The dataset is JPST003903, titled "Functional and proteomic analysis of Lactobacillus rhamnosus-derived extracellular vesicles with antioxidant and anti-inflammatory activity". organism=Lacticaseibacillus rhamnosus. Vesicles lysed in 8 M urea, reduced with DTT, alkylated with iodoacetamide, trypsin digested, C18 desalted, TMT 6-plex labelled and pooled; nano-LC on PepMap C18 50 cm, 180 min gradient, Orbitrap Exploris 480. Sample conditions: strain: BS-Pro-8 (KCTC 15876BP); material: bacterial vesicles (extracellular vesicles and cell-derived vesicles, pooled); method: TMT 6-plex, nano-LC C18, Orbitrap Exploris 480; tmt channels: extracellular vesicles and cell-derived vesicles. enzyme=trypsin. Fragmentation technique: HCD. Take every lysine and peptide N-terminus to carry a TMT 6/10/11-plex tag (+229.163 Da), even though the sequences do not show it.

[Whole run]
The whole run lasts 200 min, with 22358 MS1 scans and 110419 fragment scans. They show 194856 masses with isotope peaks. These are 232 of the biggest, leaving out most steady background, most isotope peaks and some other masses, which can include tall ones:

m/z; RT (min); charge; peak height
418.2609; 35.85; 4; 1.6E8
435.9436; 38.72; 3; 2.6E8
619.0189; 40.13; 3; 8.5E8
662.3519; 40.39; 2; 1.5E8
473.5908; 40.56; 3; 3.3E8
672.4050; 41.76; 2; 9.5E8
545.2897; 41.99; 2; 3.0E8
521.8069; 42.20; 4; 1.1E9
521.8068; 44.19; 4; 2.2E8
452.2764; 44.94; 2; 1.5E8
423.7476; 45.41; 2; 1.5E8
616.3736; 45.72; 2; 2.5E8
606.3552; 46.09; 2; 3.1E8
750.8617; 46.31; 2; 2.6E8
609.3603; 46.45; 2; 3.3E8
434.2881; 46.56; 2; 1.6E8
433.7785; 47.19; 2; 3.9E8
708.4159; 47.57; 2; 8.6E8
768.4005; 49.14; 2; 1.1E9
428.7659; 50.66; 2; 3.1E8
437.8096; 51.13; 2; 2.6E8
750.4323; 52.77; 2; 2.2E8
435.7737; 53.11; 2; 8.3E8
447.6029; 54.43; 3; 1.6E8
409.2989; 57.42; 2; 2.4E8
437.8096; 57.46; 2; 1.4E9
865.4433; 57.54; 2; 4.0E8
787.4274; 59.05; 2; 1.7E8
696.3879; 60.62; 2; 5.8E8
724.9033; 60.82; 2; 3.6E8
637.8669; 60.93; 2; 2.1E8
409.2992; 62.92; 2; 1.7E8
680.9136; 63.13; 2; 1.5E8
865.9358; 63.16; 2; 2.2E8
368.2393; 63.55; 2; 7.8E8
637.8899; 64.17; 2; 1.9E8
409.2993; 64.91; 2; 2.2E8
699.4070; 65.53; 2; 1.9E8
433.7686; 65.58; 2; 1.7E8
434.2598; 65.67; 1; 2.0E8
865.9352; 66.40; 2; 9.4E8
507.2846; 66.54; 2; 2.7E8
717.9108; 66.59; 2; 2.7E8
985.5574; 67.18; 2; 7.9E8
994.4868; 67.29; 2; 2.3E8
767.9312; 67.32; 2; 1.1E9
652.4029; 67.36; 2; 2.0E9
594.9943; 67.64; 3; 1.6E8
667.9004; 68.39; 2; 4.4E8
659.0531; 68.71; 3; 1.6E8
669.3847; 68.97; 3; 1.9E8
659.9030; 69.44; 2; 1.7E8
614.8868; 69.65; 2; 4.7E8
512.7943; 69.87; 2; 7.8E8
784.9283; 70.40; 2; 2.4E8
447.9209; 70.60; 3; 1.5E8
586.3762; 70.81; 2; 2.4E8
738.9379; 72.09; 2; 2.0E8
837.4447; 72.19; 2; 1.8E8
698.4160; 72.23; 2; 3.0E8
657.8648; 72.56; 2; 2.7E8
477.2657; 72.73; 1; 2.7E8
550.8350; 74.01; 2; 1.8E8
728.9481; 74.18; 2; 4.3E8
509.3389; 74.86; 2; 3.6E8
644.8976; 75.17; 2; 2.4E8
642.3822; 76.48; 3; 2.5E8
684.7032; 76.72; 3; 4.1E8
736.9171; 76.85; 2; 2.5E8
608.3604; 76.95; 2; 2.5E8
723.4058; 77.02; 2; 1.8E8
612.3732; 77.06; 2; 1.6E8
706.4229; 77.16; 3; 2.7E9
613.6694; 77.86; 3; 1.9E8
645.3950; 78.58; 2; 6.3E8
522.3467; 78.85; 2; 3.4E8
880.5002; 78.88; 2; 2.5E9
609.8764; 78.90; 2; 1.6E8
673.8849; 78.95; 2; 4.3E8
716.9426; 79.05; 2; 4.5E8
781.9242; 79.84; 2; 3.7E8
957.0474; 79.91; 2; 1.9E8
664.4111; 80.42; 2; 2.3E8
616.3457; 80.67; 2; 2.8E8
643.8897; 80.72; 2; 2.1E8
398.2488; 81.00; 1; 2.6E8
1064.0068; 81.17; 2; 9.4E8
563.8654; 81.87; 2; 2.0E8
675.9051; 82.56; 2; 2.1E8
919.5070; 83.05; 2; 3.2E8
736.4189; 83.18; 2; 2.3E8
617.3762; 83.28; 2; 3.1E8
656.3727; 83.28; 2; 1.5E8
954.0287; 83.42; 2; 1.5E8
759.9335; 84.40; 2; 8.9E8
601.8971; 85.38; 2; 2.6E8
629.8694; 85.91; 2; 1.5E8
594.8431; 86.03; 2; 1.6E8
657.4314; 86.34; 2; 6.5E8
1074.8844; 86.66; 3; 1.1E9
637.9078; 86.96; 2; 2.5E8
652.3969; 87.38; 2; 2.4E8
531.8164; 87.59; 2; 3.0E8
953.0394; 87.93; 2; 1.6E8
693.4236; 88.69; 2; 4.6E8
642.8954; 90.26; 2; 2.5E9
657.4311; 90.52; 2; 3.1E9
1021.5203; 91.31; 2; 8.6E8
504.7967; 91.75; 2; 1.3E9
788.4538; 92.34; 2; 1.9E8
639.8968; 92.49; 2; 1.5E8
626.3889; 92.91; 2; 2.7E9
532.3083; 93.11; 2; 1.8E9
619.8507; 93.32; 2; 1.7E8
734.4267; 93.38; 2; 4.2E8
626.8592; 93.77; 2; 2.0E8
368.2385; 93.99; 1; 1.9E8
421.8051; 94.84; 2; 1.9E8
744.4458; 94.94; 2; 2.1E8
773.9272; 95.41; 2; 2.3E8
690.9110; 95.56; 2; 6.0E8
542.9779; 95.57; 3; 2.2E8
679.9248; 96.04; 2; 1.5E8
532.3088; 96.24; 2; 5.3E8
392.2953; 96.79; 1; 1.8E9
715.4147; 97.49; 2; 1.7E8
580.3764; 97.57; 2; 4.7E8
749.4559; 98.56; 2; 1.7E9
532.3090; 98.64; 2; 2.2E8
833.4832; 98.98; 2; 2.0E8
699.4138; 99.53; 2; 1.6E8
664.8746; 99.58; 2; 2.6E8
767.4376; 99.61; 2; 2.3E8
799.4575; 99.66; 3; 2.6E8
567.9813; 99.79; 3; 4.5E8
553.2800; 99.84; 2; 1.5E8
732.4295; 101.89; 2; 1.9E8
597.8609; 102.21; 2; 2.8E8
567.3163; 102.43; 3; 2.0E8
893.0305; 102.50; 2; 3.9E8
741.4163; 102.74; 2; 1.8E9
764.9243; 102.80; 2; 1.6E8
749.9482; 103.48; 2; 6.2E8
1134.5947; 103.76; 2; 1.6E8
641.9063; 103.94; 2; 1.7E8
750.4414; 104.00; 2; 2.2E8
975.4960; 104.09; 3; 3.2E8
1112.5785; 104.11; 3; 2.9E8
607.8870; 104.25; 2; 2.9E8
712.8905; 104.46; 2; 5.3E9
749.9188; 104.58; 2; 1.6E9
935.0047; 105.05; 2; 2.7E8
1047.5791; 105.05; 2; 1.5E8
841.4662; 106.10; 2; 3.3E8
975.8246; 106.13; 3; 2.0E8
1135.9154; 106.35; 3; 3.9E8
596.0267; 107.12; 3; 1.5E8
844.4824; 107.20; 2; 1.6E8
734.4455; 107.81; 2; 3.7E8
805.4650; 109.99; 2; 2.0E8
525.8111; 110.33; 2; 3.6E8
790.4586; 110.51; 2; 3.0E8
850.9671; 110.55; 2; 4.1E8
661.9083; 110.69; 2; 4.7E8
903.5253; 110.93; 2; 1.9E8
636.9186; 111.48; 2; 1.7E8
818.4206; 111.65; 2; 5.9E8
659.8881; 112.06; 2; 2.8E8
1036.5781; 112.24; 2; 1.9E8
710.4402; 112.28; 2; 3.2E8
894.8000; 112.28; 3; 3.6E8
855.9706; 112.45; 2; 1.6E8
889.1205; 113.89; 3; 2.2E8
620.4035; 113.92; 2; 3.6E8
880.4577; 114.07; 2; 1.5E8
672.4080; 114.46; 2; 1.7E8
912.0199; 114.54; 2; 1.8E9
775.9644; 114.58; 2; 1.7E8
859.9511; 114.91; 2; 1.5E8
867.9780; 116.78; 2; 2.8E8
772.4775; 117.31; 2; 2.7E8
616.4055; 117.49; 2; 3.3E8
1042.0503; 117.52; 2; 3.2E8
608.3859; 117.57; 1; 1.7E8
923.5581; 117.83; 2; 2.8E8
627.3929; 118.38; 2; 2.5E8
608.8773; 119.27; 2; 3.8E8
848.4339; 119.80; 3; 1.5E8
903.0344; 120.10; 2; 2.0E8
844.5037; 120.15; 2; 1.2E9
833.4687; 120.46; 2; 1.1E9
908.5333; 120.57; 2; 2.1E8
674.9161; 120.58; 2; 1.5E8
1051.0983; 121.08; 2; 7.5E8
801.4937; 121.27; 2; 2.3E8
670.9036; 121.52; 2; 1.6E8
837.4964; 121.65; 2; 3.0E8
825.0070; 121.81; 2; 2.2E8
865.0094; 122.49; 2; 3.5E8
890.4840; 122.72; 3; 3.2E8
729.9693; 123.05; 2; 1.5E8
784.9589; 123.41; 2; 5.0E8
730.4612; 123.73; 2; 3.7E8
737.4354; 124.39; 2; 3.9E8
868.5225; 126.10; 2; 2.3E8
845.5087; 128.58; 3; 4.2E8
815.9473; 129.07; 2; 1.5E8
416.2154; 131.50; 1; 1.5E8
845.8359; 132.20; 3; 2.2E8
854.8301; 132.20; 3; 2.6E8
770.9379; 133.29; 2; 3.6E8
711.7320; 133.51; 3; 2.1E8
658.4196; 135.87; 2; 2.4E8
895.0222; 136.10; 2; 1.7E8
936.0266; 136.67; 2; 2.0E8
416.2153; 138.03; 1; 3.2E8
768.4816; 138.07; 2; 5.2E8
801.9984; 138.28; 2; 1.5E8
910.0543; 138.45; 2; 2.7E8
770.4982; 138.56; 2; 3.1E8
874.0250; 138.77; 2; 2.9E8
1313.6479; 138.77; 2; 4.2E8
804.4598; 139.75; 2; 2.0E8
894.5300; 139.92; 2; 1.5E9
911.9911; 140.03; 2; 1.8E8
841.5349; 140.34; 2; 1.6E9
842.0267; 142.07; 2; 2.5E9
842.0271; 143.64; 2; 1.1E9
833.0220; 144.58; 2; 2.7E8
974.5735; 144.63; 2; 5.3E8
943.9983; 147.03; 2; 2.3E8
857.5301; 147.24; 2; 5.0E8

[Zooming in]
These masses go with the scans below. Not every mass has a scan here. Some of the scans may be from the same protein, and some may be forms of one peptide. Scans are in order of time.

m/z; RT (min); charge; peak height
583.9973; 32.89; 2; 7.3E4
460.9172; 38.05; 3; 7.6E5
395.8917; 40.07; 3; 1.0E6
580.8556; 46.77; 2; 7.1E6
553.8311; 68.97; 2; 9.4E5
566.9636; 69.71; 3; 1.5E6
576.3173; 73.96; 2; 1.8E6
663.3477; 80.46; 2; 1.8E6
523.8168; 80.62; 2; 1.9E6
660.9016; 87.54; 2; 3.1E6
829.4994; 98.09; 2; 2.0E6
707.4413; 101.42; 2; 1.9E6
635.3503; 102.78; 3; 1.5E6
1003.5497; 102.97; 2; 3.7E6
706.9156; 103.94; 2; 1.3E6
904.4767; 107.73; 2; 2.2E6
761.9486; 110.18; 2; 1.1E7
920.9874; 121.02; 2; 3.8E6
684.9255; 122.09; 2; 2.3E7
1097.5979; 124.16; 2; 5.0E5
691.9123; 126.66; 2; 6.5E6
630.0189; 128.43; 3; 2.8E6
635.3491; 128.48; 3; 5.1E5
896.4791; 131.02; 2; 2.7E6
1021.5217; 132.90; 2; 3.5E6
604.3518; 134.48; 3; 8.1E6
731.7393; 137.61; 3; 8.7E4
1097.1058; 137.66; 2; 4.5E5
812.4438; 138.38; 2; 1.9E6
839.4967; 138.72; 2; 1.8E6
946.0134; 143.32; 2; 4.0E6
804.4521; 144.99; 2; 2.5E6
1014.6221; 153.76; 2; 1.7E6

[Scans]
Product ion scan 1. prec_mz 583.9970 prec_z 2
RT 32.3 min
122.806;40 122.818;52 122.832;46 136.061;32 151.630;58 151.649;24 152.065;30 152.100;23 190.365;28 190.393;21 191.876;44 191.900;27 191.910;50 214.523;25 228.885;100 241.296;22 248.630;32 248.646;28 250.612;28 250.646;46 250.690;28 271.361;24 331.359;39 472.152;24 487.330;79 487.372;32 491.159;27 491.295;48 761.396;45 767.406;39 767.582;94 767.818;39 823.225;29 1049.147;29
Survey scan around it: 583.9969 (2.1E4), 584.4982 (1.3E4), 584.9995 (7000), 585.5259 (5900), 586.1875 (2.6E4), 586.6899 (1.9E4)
Peptide call: no confident match

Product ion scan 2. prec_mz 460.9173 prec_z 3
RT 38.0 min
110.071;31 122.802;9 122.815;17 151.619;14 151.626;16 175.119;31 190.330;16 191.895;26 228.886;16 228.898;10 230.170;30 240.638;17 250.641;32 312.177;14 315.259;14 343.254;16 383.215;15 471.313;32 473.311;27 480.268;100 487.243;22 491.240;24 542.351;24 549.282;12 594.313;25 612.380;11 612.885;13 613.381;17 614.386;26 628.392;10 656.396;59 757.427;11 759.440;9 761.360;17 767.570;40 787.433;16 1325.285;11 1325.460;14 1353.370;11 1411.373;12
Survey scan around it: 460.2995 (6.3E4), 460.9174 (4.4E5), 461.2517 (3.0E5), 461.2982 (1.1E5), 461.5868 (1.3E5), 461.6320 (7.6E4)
Peptide call: IQANMNPAHR 99%
Source protein: Peptide chain release factor 3 (prfC, A0AAP8J0P0)
Ions assigned: 175.119 -> y1 | 312.177 -> y2 | 383.215 -> y3 | 480.268 -> y4 | 240.638 -> y4 2+ | 594.313 -> y5 | 343.254 -> b1 | 471.313 -> b2 | 542.351 -> b3 | 656.396 -> b4 | 787.433 -> b5 | 315.259 -> a1 | 759.440 -> a5 | 110.071 -> immonium H | 230.170 -> intact tag

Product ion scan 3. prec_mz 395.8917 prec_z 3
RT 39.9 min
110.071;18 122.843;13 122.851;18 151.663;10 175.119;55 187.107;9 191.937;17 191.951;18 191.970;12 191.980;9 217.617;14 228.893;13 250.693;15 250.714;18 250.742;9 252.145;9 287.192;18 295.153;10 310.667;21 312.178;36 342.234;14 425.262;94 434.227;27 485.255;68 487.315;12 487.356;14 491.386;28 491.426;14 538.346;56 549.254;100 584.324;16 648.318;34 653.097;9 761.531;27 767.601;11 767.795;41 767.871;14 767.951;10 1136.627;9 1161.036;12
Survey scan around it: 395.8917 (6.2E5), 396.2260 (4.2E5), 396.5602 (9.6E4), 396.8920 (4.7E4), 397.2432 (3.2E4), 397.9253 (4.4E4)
Peptide call: GM[Oxidation]DVILHR 98%
Source protein: Peptide chain release factor 3 (prfC, A0AAP8J0P0)
Ions assigned: 175.119 -> y1 | 312.178 -> y2 | 425.262 -> y3 | 538.346 -> y4 | 287.192 -> b1 | 434.227 -> b2 | 549.254 -> b3 | 648.318 -> b4 | 295.153 -> y2-NH3 | 485.255 -> b3-CH4SO | 584.324 -> b4-CH4SO | 110.071 -> immonium H

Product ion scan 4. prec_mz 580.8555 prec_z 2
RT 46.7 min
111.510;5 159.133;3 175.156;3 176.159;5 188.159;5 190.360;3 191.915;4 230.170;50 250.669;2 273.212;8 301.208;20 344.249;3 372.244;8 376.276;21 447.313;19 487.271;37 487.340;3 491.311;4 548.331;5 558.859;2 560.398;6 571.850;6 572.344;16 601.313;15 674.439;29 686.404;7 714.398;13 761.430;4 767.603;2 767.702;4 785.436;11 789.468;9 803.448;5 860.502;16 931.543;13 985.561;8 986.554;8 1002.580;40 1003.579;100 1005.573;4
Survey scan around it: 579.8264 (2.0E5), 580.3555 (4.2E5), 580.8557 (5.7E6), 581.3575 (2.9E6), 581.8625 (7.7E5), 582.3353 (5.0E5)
Peptide call: AADNLAK 99%
Source protein: Alpha-ketoacid dehydrogenase subunit beta (E6L36_08115, A0A508YZT9)
Ions assigned: 376.276 -> y1 | 447.313 -> y2 | 560.398 -> y3 | 674.439 -> y4 | 789.468 -> y5 | 860.502 -> y6 | 301.208 -> b1 | 372.244 -> b2 | 487.271 -> b3 | 601.313 -> b4 | 714.398 -> b5 | 785.436 -> b6 | 273.212 -> a1 | 344.249 -> a2 | 686.404 -> a5 | 571.850 -> precursor-H2O 2+ | 572.344 -> precursor-NH3 2+ | 230.170 -> intact tag

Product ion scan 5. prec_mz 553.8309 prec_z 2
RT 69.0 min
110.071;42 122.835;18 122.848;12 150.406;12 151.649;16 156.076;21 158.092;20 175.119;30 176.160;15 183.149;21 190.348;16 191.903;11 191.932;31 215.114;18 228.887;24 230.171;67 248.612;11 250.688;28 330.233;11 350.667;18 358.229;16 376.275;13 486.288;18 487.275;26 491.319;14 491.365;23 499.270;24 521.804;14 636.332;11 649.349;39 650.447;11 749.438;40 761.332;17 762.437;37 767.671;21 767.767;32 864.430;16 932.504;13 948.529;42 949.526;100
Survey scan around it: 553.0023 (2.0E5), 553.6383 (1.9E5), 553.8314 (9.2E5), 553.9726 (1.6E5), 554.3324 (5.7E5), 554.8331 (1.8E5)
Peptide call: QGAYLLGR 70%
Source protein: 2-dehydro-3-deoxygluconokinase (BWR10_00245, A0A171J4Y6), if the peptide is right
Ions assigned: 175.119 -> y1 | 749.438 -> y7 | 358.229 -> b1 | 486.288 -> b3 | 649.349 -> b4 | 762.437 -> b5 | 158.092 -> y1-NH3 | 215.114 -> y2-NH3 | 330.233 -> a1 | 230.171 -> intact tag

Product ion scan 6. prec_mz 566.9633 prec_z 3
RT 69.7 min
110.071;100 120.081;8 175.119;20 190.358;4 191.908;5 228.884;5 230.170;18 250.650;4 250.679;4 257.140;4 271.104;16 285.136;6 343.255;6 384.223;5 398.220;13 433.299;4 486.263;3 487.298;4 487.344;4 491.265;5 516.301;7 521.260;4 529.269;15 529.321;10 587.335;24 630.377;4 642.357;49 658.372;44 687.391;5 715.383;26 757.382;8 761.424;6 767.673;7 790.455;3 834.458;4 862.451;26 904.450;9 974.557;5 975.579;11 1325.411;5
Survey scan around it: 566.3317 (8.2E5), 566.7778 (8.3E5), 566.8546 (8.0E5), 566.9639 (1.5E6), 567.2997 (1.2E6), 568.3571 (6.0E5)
Peptide call: AGSAAAHFDPAAIDR 99%
Source protein: 2-dehydro-3-deoxygluconokinase (BWR10_00245, A0A171J4Y6)
Ions assigned: 175.119 -> y1 | 642.357 -> y6 | 757.382 -> y7 | 904.450 -> y8 | 521.260 -> y9 2+ | 516.301 -> b4 | 587.335 -> b5 | 658.372 -> b6 | 398.220 -> b7 2+ | 529.269 -> b9 2+ | 630.377 -> a6 | 257.140 -> int. HF-CO | 285.136 -> int. HF | 110.071 -> immonium H | 120.081 -> immonium F | 230.170 -> intact tag

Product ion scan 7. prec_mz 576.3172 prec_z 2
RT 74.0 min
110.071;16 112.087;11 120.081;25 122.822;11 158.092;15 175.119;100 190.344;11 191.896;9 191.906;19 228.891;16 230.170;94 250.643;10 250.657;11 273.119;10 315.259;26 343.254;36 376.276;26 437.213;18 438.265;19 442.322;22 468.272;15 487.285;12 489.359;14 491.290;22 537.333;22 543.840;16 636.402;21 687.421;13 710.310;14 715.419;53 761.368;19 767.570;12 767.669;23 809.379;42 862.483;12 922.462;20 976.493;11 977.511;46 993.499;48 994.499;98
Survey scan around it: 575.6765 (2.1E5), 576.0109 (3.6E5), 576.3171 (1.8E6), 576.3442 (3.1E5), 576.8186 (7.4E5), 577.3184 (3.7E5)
Peptide call: IVSGEFDR 99%
Source protein: Peptide chain release factor 3 (prfC, A0AAP8J0P0)
Ions assigned: 175.119 -> y1 | 437.213 -> y3 | 710.310 -> y6 | 809.379 -> y7 | 343.254 -> b1 | 442.322 -> b2 | 715.419 -> b5 | 862.483 -> b6 | 977.511 -> b7 | 158.092 -> y1-NH3 | 273.119 -> y2-NH3 | 315.259 -> a1 | 687.421 -> a5 | 112.087 -> immonium R-NH3 | 120.081 -> immonium F | 230.170 -> intact tag

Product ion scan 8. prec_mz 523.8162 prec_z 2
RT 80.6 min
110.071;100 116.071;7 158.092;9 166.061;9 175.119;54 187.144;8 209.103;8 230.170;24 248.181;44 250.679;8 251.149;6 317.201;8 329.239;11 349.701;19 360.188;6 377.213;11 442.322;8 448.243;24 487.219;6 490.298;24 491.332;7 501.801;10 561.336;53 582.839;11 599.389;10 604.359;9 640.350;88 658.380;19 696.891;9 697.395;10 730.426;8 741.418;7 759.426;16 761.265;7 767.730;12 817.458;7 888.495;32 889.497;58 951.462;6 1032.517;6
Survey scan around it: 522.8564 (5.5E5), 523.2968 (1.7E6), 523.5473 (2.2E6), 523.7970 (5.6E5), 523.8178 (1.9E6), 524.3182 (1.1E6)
Peptide call: SMPITIR 80%
Source protein: Alpha-ketoacid dehydrogenase subunit beta (E6L36_08115, A0A508YZT9), if the peptide is right
Ions assigned: 175.119 -> y1 | 599.389 -> y5 | 730.426 -> y6 | 317.201 -> b1 | 448.243 -> b2 | 658.380 -> b4 | 759.426 -> b5 | 158.092 -> y1-NH3 | 741.418 -> b5-H2O | 230.170 -> intact tag

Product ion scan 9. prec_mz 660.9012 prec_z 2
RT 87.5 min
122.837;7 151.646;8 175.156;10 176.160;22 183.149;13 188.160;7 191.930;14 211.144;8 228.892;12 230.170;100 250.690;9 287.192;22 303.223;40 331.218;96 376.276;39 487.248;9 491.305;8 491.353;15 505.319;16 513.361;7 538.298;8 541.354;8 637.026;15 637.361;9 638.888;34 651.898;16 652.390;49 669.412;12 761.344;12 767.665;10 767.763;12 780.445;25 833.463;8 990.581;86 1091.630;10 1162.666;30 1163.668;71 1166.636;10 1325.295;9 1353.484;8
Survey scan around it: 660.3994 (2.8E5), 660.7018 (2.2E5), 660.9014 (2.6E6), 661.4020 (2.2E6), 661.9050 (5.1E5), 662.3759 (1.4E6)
Peptide call: TPIQFEK 98%
Source protein: Peptide chain release factor 3 (prfC, A0AAP8J0P0)
Ions assigned: 376.276 -> y1 | 505.319 -> y2 | 652.390 -> y3 | 780.445 -> y4 | 990.581 -> y6 | 331.218 -> b1 | 541.354 -> b3 | 669.412 -> b4 | 303.223 -> a1 | 513.361 -> a3 | 651.898 -> precursor-H2O 2+ | 183.149 -> int. PI-CO | 211.144 -> int. PI | 230.170 -> intact tag

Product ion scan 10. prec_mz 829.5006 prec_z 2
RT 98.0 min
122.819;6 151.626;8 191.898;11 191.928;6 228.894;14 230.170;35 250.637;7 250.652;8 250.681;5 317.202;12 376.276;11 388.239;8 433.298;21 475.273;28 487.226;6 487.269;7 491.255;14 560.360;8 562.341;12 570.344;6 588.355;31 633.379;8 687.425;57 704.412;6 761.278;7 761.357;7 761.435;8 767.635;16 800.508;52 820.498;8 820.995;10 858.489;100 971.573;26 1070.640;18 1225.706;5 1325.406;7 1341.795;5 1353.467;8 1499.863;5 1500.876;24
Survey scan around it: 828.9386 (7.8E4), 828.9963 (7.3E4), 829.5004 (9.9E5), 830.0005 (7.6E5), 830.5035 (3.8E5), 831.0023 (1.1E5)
Peptide call: SASIVLPGAAEGK 99%
Source protein: 2-dehydro-3-deoxygluconokinase (BWR10_00245, A0A171J4Y6)
Ions assigned: 376.276 -> y1 | 433.298 -> y2 | 562.341 -> y3 | 633.379 -> y4 | 704.412 -> y5 | 761.435 -> y6 | 858.489 -> y7 | 971.573 -> y8 | 1070.640 -> y9 | 1341.795 -> y12 | 317.202 -> b1 | 388.239 -> b2 | 475.273 -> b3 | 588.355 -> b4 | 687.425 -> b5 | 800.508 -> b6 | 1225.706 -> b11 | 570.344 -> b4-H2O | 560.360 -> a4 | 820.498 -> precursor-H2O 2+ | 230.170 -> intact tag | 820.995 -> precursor-H2O 2+ 13C

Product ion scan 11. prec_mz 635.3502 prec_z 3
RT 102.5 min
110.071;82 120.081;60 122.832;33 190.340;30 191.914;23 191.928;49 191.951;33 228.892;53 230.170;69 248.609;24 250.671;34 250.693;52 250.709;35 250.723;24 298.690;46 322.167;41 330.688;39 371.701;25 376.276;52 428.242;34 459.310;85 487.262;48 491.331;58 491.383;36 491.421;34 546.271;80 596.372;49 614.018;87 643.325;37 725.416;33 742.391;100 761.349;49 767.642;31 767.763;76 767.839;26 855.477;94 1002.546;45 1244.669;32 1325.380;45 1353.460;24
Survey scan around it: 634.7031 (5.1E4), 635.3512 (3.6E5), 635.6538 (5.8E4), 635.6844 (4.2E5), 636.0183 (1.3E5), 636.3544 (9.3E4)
Peptide call: SNDPVLFLEHM[Oxidation]K 99%
Source protein: Alpha-ketoacid dehydrogenase subunit beta (E6L36_08115, A0A508YZT9)
Ions assigned: 376.276 -> y1 | 330.688 -> y3 2+ | 546.271 -> b3 | 643.325 -> b4 | 742.391 -> b5 | 855.477 -> b6 | 1002.546 -> b7 | 1244.669 -> b9 | 459.310 -> y2-CH4SO | 596.372 -> y3-CH4SO | 298.690 -> y3-CH4SO 2+ | 725.416 -> y4-CH4SO | 614.018 -> precursor-CH4SO 3+ | 110.071 -> immonium H | 120.081 -> immonium F | 230.170 -> intact tag

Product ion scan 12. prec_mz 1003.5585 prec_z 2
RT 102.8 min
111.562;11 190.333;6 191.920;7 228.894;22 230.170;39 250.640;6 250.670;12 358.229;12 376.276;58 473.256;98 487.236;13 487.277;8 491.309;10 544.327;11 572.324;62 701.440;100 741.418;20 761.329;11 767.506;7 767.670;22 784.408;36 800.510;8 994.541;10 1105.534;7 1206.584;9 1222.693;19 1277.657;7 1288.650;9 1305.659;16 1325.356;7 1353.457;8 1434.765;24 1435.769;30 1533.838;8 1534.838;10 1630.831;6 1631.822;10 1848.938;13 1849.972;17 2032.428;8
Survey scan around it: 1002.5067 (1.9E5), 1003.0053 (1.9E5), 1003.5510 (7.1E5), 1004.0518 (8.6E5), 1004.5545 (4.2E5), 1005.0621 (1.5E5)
Peptide call: QDVPDGTYTVPLDK 90%
Source protein: Alpha-ketoacid dehydrogenase subunit beta (E6L36_08115, A0A508YZT9)
Ions assigned: 376.276 -> y1 | 491.309 -> y2 | 701.440 -> y4 | 800.510 -> y5 | 1222.693 -> y9 | 1434.765 -> y11 | 1533.838 -> y12 | 358.229 -> b1 | 473.256 -> b2 | 572.324 -> b3 | 784.408 -> b5 | 1105.534 -> b8 | 1206.584 -> b9 | 1305.659 -> b10 | 1630.831 -> b13 | 1631.822 -> y13-NH3 | 544.327 -> a3 | 1277.657 -> a10 | 994.541 -> precursor-H2O 2+ | 230.170 -> intact tag | 1435.769 -> y11 13C | 1534.838 -> y12 13C

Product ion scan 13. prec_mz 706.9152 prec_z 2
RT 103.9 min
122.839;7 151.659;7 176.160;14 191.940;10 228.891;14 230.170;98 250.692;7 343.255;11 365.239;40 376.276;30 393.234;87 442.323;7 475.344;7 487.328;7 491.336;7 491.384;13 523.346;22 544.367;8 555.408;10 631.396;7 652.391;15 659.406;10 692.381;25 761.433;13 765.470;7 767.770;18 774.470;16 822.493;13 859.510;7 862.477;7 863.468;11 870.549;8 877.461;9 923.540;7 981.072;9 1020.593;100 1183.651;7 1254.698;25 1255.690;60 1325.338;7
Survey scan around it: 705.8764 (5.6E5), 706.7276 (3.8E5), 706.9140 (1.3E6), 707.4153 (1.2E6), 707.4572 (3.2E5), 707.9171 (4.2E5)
Peptide call: YPTGIEFK 99%
Source protein: 2-dehydro-3-deoxygluconokinase (BWR10_00245, A0A171J4Y6)
Ions assigned: 376.276 -> y1 | 523.346 -> y2 | 652.391 -> y3 | 765.470 -> y4 | 822.493 -> y5 | 923.540 -> y6 | 1020.593 -> y7 | 393.234 -> b1 | 761.433 -> b5 | 365.239 -> a1 | 230.170 -> intact tag
Another precursor seems to contribute: LVIVESPAK (2+, m/z 707.46): 442.323 -> b2 | 544.367 -> y3 | 555.408 -> b3 | 631.396 -> y4 | 859.510 -> y6 | 870.549 -> b6

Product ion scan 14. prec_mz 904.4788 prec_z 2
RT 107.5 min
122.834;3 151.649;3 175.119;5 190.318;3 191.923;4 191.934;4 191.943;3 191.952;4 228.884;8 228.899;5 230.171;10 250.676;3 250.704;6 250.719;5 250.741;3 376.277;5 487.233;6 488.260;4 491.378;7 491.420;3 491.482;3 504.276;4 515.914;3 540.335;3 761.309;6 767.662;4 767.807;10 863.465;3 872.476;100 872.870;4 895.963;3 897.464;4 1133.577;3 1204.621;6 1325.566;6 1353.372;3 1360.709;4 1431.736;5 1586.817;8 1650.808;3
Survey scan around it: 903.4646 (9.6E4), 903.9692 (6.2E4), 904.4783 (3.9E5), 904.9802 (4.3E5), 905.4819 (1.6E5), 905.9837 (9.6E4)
Peptide call: M[Oxidation]AGVASNVISEISER 90%
Source protein: Alpha-ketoacid dehydrogenase subunit beta (E6L36_08115, A0A508YZT9)
Ions assigned: 175.119 -> y1 | 504.276 -> y4 | 1133.577 -> y10 | 1204.621 -> y11 | 1360.709 -> y13 | 1431.736 -> y14 | 540.335 -> b4-CH4SO | 872.476 -> precursor-CH4SO 2+ | 895.963 -> precursor-NH3 2+ | 230.171 -> intact tag

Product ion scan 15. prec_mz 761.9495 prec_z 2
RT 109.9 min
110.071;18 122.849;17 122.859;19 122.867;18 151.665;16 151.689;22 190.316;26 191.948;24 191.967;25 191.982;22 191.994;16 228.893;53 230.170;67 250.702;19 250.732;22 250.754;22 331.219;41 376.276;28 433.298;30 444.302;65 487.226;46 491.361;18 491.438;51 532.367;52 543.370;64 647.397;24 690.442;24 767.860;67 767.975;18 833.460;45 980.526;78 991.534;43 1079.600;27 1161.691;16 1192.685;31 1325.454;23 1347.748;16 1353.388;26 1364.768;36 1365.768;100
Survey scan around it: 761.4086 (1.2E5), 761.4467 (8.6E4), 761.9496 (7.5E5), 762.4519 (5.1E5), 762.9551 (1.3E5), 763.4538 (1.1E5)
Peptide call: TLVFGEDVGK 99%
Source protein: Alpha-ketoacid dehydrogenase subunit beta (E6L36_08115, A0A508YZT9)
Ions assigned: 376.276 -> y1 | 433.298 -> y2 | 532.367 -> y3 | 647.397 -> y4 | 833.460 -> y6 | 980.526 -> y7 | 1079.600 -> y8 | 1192.685 -> y9 | 331.219 -> b1 | 444.302 -> b2 | 543.370 -> b3 | 690.442 -> b4 | 991.534 -> b7 | 230.170 -> intact tag

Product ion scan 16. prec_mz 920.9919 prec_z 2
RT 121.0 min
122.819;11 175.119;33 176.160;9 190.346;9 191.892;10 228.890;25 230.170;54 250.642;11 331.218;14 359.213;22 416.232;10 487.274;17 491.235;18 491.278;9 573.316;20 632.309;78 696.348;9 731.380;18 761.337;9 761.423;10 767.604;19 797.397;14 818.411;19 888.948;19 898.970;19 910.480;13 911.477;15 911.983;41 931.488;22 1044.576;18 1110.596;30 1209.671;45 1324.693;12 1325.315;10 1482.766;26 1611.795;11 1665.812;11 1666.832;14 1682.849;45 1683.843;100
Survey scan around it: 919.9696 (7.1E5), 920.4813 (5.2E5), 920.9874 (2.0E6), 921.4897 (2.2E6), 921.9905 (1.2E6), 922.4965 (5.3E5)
Peptide call: EGTDVSIITYGAMVR 99%
Source protein: Alpha-ketoacid dehydrogenase subunit beta (E6L36_08115, A0A508YZT9)
Ions assigned: 175.119 -> y1 | 696.348 -> y6 | 797.397 -> y7 | 910.480 -> y8 | 1110.596 -> y10 | 1209.671 -> y11 | 1324.693 -> y12 | 1482.766 -> y14 | 359.213 -> b1 | 416.232 -> b2 | 632.309 -> b4 | 731.380 -> b5 | 818.411 -> b6 | 931.488 -> b7 | 1044.576 -> b8 | 331.218 -> a1 | 911.983 -> precursor-H2O 2+ | 230.170 -> intact tag | 911.477 -> y8 13C

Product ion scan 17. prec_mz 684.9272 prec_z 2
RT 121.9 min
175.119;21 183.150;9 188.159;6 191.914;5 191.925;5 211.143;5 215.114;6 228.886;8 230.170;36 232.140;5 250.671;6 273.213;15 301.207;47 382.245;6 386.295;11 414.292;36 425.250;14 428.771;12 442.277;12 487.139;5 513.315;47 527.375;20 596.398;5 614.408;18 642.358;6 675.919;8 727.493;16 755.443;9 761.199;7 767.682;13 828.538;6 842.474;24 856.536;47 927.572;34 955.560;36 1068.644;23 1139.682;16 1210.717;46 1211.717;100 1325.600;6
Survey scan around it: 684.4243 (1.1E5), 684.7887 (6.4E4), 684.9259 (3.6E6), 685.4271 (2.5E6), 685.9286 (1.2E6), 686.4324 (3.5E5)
Peptide call: AILSLEAPIGR 99%
Source protein: Alpha-ketoacid dehydrogenase subunit beta (E6L36_08115, A0A508YZT9)
Ions assigned: 175.119 -> y1 | 232.140 -> y2 | 442.277 -> y4 | 513.315 -> y5 | 642.358 -> y6 | 755.443 -> y7 | 842.474 -> y8 | 955.560 -> y9 | 1068.644 -> y10 | 301.207 -> b1 | 414.292 -> b2 | 527.375 -> b3 | 614.408 -> b4 | 727.493 -> b5 | 856.536 -> b6 | 927.572 -> b7 | 215.114 -> y2-NH3 | 425.250 -> y4-NH3 | 596.398 -> b4-H2O | 273.213 -> a1 | 386.295 -> a2 | 828.538 -> a6 | 675.919 -> precursor-H2O 2+ | 183.150 -> int. PI-CO | 211.143 -> int. PI | 230.170 -> intact tag

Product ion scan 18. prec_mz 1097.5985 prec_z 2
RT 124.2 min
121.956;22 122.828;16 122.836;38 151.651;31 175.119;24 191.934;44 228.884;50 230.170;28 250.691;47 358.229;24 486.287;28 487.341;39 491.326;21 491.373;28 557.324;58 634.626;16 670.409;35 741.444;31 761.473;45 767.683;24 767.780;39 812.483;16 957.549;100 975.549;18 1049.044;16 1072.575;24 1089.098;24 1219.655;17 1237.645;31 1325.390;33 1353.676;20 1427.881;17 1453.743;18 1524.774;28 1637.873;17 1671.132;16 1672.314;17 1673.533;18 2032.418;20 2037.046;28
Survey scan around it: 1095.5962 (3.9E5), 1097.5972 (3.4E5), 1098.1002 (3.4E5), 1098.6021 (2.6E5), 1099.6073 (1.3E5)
Peptide call: QQAIAAYFN[Deamidated]GIATGVGQVR 99%
Source protein: YtxH domain-containing protein (CYJ91_00565, A0AAP8LWK7)
Ions assigned: 175.119 -> y1 | 957.549 -> y10 | 1072.575 -> y11 | 1453.743 -> y14 | 1524.774 -> y15 | 1637.873 -> y16 | 358.229 -> b1 | 486.287 -> b2 | 557.324 -> b3 | 670.409 -> b4 | 741.444 -> b5 | 812.483 -> b6 | 975.549 -> b7 | 1237.645 -> b9 | 230.170 -> intact tag

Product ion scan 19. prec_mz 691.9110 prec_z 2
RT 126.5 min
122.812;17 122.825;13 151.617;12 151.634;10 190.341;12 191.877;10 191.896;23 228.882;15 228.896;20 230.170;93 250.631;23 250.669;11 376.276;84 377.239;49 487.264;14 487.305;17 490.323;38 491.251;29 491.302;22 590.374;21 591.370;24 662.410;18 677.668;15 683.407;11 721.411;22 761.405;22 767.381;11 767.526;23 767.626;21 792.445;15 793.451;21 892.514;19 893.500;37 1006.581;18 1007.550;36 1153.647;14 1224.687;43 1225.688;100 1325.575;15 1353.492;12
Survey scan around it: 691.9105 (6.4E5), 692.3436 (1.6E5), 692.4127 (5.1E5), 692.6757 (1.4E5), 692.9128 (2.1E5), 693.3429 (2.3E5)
Peptide call: FLTAMVDK 99%
Source protein: Ribulose-phosphate 3-epimerase (rpe, A0A0J6TXI4)
Ions assigned: 376.276 -> y1 | 491.302 -> y2 | 590.374 -> y3 | 721.411 -> y4 | 792.445 -> y5 | 893.500 -> y6 | 1006.581 -> y7 | 377.239 -> b1 | 490.323 -> b2 | 591.370 -> b3 | 662.410 -> b4 | 793.451 -> b5 | 892.514 -> b6 | 1007.550 -> b7 | 230.170 -> intact tag

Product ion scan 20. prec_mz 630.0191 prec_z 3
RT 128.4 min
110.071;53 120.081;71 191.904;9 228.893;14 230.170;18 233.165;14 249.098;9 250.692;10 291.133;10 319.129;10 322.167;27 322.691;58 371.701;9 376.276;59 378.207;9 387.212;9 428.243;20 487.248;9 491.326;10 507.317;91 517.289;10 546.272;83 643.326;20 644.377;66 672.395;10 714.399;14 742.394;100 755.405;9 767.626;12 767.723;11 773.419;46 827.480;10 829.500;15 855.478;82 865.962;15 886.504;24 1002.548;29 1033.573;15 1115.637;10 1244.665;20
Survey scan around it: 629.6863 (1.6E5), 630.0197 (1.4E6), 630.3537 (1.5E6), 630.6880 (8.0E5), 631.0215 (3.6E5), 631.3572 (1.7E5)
Compared with scan 11, this peptide measures about 15.99 Da lighter. Recurring here: scan 11's b3, b4, b5, b6, b7, b9 and y1. Shifted by that mass, divided by the ion's charge: scan 11's y3 2+ to 322.691.
Peptide call: SNDPVLFLEHMK 99%
Source protein: Alpha-ketoacid dehydrogenase subunit beta (E6L36_08115, A0A508YZT9)
Ions assigned: 376.276 -> y1 | 507.317 -> y2 | 644.377 -> y3 | 322.691 -> y3 2+ | 773.419 -> y4 | 387.212 -> y4 2+ | 886.504 -> y5 | 1033.573 -> y6 | 517.289 -> y6 2+ | 546.272 -> b3 | 643.326 -> b4 | 742.394 -> b5 | 855.478 -> b6 | 1002.548 -> b7 | 1115.637 -> b8 | 1244.665 -> b9 | 755.405 -> y4-H2O | 378.207 -> y4-H2O 2+ | 714.399 -> a5 | 827.480 -> a6 | 110.071 -> immonium H | 120.081 -> immonium F | 230.170 -> intact tag

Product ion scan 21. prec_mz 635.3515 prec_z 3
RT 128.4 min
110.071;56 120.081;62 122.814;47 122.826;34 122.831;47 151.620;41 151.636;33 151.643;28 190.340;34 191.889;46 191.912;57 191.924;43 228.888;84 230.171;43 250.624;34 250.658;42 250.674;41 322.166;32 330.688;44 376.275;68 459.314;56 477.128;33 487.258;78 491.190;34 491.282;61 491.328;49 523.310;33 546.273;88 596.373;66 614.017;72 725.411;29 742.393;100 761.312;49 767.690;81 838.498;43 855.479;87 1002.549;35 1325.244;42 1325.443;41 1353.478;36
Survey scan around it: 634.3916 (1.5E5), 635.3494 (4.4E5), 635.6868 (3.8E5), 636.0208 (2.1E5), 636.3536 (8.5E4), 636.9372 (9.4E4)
The same precursor as scan 11, but 26 min later. Recurring here: that scan's b3, b5, b6, b7, y1 and y3 2+.
Peptide call: SNDPVLFLEHM[Oxidation]K 99%
Source protein: Alpha-ketoacid dehydrogenase subunit beta (E6L36_08115, A0A508YZT9)
Ions assigned: 376.275 -> y1 | 523.310 -> y2 | 330.688 -> y3 2+ | 546.273 -> b3 | 742.393 -> b5 | 855.479 -> b6 | 1002.549 -> b7 | 459.314 -> y2-CH4SO | 596.373 -> y3-CH4SO | 725.411 -> y4-CH4SO | 838.498 -> y5-CH4SO | 614.017 -> precursor-CH4SO 3+ | 110.071 -> immonium H | 120.081 -> immonium F | 230.171 -> intact tag

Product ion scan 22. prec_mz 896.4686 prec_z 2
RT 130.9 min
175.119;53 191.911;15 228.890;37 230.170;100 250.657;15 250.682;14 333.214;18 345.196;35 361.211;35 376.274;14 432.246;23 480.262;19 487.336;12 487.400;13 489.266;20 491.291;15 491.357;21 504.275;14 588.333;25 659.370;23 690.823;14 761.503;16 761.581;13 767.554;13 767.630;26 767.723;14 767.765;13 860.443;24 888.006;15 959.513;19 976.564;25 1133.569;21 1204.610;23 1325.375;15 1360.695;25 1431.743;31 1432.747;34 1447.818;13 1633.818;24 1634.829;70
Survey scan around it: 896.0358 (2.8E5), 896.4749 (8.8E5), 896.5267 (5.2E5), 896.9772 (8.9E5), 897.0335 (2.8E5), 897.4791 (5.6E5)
Relative to scan 14, the neutral mass is about 16.02 Da lighter. Shared peaks include scan 14's y1, y4, y10, y11, y13 and y14.
Peptide call: MAGVASNVISEISER 90%
Source protein: Alpha-ketoacid dehydrogenase subunit beta (E6L36_08115, A0A508YZT9)
Ions assigned: 175.119 -> y1 | 504.275 -> y4 | 1133.569 -> y10 | 1204.610 -> y11 | 1360.695 -> y13 | 1431.743 -> y14 | 361.211 -> b1 | 432.246 -> b2 | 489.266 -> b3 | 588.333 -> b4 | 659.370 -> b5 | 860.443 -> b7 | 959.513 -> b8 | 333.214 -> a1 | 230.170 -> intact tag | 1432.747 -> y14 13C

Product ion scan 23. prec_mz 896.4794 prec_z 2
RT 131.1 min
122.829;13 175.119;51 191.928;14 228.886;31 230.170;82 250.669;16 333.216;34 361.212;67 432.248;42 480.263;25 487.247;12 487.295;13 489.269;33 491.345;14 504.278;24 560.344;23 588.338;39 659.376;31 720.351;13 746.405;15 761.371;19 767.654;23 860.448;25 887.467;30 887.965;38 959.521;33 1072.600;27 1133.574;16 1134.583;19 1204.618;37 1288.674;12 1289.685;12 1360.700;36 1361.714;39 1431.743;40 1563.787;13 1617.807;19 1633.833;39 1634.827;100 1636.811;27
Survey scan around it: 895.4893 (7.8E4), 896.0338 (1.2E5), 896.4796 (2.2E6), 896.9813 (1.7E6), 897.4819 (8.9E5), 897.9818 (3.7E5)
Same precursor as scan 22 and at about the same time. Recurring here: that scan's b7, b8, y1, y4, y10, y11, y13 and y14.
Peptide call: MAGVASNVISEISER 99%
Source protein: Alpha-ketoacid dehydrogenase subunit beta (E6L36_08115, A0A508YZT9)
Ions assigned: 175.119 -> y1 | 504.278 -> y4 | 720.351 -> y6 | 1133.574 -> y10 | 1204.618 -> y11 | 1360.700 -> y13 | 1431.743 -> y14 | 361.212 -> b1 | 432.248 -> b2 | 489.269 -> b3 | 588.338 -> b4 | 659.376 -> b5 | 746.405 -> b6 | 860.448 -> b7 | 959.521 -> b8 | 1072.600 -> b9 | 1288.674 -> b11 | 487.247 -> y4-NH3 | 333.216 -> a1 | 560.344 -> a4 | 887.467 -> precursor-H2O 2+ | 887.965 -> precursor-NH3 2+ | 230.170 -> intact tag | 1134.583 -> y10 13C | 1289.685 -> b11 13C | 1361.714 -> y13 13C

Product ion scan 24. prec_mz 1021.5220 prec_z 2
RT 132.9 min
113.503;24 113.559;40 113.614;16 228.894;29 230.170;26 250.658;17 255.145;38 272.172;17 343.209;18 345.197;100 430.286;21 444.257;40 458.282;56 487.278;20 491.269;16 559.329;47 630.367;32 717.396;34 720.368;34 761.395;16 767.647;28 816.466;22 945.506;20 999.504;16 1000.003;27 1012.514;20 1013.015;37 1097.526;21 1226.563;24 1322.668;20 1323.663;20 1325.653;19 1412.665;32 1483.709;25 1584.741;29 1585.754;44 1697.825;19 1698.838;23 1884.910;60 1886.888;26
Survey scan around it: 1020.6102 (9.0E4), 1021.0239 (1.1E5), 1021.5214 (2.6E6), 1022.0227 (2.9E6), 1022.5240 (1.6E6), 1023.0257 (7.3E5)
Peptide call: DITASVETFEFETAPR 99%
Source protein: YtxH domain-containing protein (CYJ91_00565, A0AAP8LWK7)
Ions assigned: 272.172 -> y2 | 343.209 -> y3 | 444.257 -> y4 | 720.368 -> y6 | 1097.526 -> y9 | 1226.563 -> y10 | 1412.665 -> y12 | 1483.709 -> y13 | 1584.741 -> y14 | 1697.825 -> y15 | 345.197 -> b1 | 458.282 -> b2 | 559.329 -> b3 | 630.367 -> b4 | 717.396 -> b5 | 816.466 -> b6 | 945.506 -> b7 | 1322.668 -> b10 | 255.145 -> y2-NH3 | 430.286 -> a2 | 1012.514 -> precursor-H2O 2+ | 1013.015 -> precursor-NH3 2+ | 230.170 -> intact tag | 1323.663 -> b10 13C | 1585.754 -> y14 13C | 1698.838 -> y15 13C

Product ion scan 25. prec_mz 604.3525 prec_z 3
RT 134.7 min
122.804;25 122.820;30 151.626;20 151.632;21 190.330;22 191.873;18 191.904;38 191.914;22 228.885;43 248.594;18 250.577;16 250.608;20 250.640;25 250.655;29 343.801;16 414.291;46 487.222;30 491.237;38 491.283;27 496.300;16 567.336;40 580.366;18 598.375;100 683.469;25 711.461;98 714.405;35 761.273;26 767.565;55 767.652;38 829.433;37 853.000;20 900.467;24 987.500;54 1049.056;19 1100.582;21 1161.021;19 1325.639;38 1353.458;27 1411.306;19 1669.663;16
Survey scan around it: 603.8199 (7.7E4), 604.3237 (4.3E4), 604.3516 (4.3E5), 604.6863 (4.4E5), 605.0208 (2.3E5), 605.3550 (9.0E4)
Peptide call: IAPSILSADFAHLAR 99%
Source protein: Ribulose-phosphate 3-epimerase (rpe, A0A0J6TXI4)
Ions assigned: 496.300 -> y4 | 567.336 -> y5 | 714.405 -> y6 | 829.433 -> y7 | 900.467 -> y8 | 987.500 -> y9 | 1100.582 -> y10 | 414.291 -> b2 | 598.375 -> b4 | 711.461 -> b5 | 580.366 -> b4-H2O | 683.469 -> a5

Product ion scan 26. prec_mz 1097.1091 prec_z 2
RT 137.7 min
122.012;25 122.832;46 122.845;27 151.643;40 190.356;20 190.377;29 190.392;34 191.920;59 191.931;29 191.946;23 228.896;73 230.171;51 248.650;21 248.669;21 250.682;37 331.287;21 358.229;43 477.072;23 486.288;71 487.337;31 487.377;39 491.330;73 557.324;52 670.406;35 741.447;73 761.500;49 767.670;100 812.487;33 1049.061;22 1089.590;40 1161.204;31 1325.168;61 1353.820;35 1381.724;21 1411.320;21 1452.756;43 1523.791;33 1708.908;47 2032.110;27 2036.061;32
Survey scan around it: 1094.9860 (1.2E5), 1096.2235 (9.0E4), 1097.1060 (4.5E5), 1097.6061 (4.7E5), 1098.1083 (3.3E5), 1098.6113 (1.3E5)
Relative to scan 18, this peptide measures about 0.98 Da lighter. Recurring here: scan 18's b1, b2, b3, b4, b5 and b6. Shifted by that mass: scan 18's y14 to 1452.756, y15 to 1523.791.
Peptide call: QQAIAAYFNGIATGVGQVR 90%
Source protein: YtxH domain-containing protein (CYJ91_00565, A0AAP8LWK7)
Ions assigned: 1381.724 -> y13 | 1452.756 -> y14 | 1523.791 -> y15 | 358.229 -> b1 | 486.288 -> b2 | 557.324 -> b3 | 670.406 -> b4 | 741.447 -> b5 | 812.487 -> b6 | 230.171 -> intact tag

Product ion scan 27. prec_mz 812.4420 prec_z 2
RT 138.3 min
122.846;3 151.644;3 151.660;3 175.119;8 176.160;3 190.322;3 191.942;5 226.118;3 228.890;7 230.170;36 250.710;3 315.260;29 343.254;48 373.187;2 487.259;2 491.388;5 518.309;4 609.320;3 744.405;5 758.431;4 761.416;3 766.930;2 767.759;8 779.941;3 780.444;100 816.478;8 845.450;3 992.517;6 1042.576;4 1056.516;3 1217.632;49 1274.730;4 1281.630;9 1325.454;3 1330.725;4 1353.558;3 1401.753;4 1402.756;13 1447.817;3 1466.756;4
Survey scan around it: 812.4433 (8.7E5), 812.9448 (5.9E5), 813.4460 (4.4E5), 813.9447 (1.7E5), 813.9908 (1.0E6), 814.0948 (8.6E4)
Peptide call: LPQFTPELFM[Oxidation]R 99%
Source protein: Peptide chain release factor 3 (prfC, A0AAP8J0P0)
Ions assigned: 175.119 -> y1 | 1056.516 -> y8 | 1281.630 -> y10 | 343.254 -> b1 | 816.478 -> b5 | 1042.576 -> b7 | 518.309 -> y4-CH4SO | 744.405 -> y6-CH4SO | 845.450 -> y7-CH4SO | 992.517 -> y8-CH4SO | 1217.632 -> y10-CH4SO | 315.260 -> a1 | 780.444 -> precursor-CH4SO 2+ | 373.187 -> int. PQF | 230.170 -> intact tag

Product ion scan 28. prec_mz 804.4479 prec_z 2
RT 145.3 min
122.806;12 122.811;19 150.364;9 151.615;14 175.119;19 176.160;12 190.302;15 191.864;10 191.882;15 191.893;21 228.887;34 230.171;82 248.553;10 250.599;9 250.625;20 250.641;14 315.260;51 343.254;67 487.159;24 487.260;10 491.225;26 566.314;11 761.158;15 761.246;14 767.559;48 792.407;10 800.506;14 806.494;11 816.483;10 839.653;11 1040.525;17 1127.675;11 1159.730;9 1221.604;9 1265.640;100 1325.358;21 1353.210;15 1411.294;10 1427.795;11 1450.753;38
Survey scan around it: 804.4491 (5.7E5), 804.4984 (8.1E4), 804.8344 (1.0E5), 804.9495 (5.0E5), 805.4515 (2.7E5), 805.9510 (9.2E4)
Against scan 27, this peptide measures about 15.99 Da lighter. The peaks in common include that scan's b1, b5 and y1. Shifted by that mass: that scan's y8 to 1040.525, y10 to 1265.640.
Peptide call: LPQFTPELFMR 99%
Source protein: Peptide chain release factor 3 (prfC, A0AAP8J0P0)
Ions assigned: 175.119 -> y1 | 566.314 -> y4 | 792.407 -> y6 | 1040.525 -> y8 | 1265.640 -> y10 | 343.254 -> b1 | 816.483 -> b5 | 315.260 -> a1 | 230.171 -> intact tag

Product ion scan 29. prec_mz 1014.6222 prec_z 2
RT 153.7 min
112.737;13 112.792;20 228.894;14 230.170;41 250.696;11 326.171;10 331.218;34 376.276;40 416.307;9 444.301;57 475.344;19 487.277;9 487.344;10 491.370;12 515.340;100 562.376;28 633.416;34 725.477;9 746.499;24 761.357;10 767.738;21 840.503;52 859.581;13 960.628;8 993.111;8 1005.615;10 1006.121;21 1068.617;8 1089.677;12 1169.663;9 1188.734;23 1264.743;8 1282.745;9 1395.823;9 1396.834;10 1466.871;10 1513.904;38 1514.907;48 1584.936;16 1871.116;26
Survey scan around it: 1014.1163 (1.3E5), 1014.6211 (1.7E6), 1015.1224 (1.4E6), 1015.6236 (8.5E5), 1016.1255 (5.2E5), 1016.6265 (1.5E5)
Peptide call: TIAPLDVETIIASVK 99%
Source protein: Alpha-ketoacid dehydrogenase subunit beta (E6L36_08115, A0A508YZT9)
Ions assigned: 376.276 -> y1 | 475.344 -> y2 | 562.376 -> y3 | 633.416 -> y4 | 746.499 -> y5 | 859.581 -> y6 | 960.628 -> y7 | 1089.677 -> y8 | 1188.734 -> y9 | 1513.904 -> y12 | 1584.936 -> y13 | 331.218 -> b1 | 444.301 -> b2 | 515.340 -> b3 | 725.477 -> b5 | 840.503 -> b6 | 1068.617 -> b8 | 1169.663 -> b9 | 1282.745 -> b10 | 1395.823 -> b11 | 1466.871 -> b12 | 1264.743 -> b10-H2O | 416.307 -> a2 | 487.344 -> a3 | 1005.615 -> precursor-H2O 2+ | 326.171 -> int. PLD | 230.170 -> intact tag | 1006.121 -> precursor-H2O 2+ 13C | 1396.834 -> b11 13C | 1514.907 -> y12 13C

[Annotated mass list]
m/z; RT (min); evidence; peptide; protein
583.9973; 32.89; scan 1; unknown; -
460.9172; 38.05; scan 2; IQANMNPAHR; prfC
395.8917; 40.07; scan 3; GM[Oxidation]DVILHR; prfC
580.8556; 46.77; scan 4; AADNLAK; Alpha-ketoacid dehydrogenase subunit beta (A0A508YZT9)
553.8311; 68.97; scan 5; QGAYLLGR (uncertain); 2-dehydro-3-deoxygluconokinase (A0A171J4Y6), if the peptide is right
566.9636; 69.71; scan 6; AGSAAAHFDPAAIDR; 2-dehydro-3-deoxygluconokinase (A0A171J4Y6)
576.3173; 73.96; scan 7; IVSGEFDR; prfC
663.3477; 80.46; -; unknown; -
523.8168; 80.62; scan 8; SMPITIR (uncertain); Alpha-ketoacid dehydrogenase subunit beta (A0A508YZT9), if the peptide is right
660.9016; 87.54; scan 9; TPIQFEK; prfC
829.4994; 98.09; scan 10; SASIVLPGAAEGK; 2-dehydro-3-deoxygluconokinase (A0A171J4Y6)
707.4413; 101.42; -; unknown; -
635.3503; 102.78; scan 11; SNDPVLFLEHM[Oxidation]K; Alpha-ketoacid dehydrogenase subunit beta (A0A508YZT9)
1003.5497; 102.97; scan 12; QDVPDGTYTVPLDK; Alpha-ketoacid dehydrogenase subunit beta (A0A508YZT9)
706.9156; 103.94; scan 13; YPTGIEFK; 2-dehydro-3-deoxygluconokinase (A0A171J4Y6)
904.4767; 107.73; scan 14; M[Oxidation]AGVASNVISEISER; Alpha-ketoacid dehydrogenase subunit beta (A0A508YZT9)
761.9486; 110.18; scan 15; TLVFGEDVGK; Alpha-ketoacid dehydrogenase subunit beta (A0A508YZT9)
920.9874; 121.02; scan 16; EGTDVSIITYGAMVR; Alpha-ketoacid dehydrogenase subunit beta (A0A508YZT9)
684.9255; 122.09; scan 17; AILSLEAPIGR; Alpha-ketoacid dehydrogenase subunit beta (A0A508YZT9)
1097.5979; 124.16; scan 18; QQAIAAYFN[Deamidated]GIATGVGQVR; YtxH domain-containing protein (A0AAP8LWK7)
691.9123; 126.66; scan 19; FLTAMVDK; rpe
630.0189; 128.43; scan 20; SNDPVLFLEHMK; Alpha-ketoacid dehydrogenase subunit beta (A0A508YZT9)
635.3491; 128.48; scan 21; SNDPVLFLEHM[Oxidation]K; Alpha-ketoacid dehydrogenase subunit beta (A0A508YZT9)
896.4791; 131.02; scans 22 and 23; MAGVASNVISEISER; Alpha-ketoacid dehydrogenase subunit beta (A0A508YZT9)
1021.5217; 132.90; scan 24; DITASVETFEFETAPR; YtxH domain-containing protein (A0AAP8LWK7)
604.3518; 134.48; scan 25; IAPSILSADFAHLAR; rpe
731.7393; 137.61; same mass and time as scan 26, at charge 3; QQAIAAYFNGIATGVGQVR; YtxH domain-containing protein (A0AAP8LWK7)
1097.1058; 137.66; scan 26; QQAIAAYFNGIATGVGQVR; YtxH domain-containing protein (A0AAP8LWK7)
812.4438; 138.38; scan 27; LPQFTPELFM[Oxidation]R; prfC
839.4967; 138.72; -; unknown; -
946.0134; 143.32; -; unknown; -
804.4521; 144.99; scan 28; LPQFTPELFMR; prfC
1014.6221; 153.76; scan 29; TIAPLDVETIIASVK; Alpha-ketoacid dehydrogenase subunit beta (A0A508YZT9)

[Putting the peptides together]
- Scans 2, 3, 7, 9, 27 and 28: 5 peptides of Peptide chain release factor 3 (prfC, A0AAP8J0P0). These scans cover residues 302-311, 319-334 and 383-400 of its 524 residues.
- Scans 4, 11, 12, 14, 15, 16, 17, 20, 21, 22, 23 and 29: 8 peptides of Alpha-ketoacid dehydrogenase subunit beta (E6L36_08115, A0A508YZT9). These scans cover residues 24-33, 164-175, 182-195, 201-215, 220-226, 238-252 and 266-291 of its 325 residues. Scan 8 may belong here too.
- Scans 6, 10 and 13: 3 peptides of 2-dehydro-3-deoxygluconokinase (BWR10_00245, A0A171J4Y6). These scans cover residues 86-93, 108-122 and 189-201 of its 323 residues. Scan 5 may belong here too.
- Scans 18, 24 and 26: 2 peptides of YtxH domain-containing protein (CYJ91_00565, A0AAP8LWK7). These scans cover residues 30-48 and 75-90 of its 119 residues.
- Scans 19 and 25: 2 peptides of Ribulose-phosphate 3-epimerase (rpe, A0A0J6TXI4). These scans cover residues 3-17 and 146-153 of its 216 residues.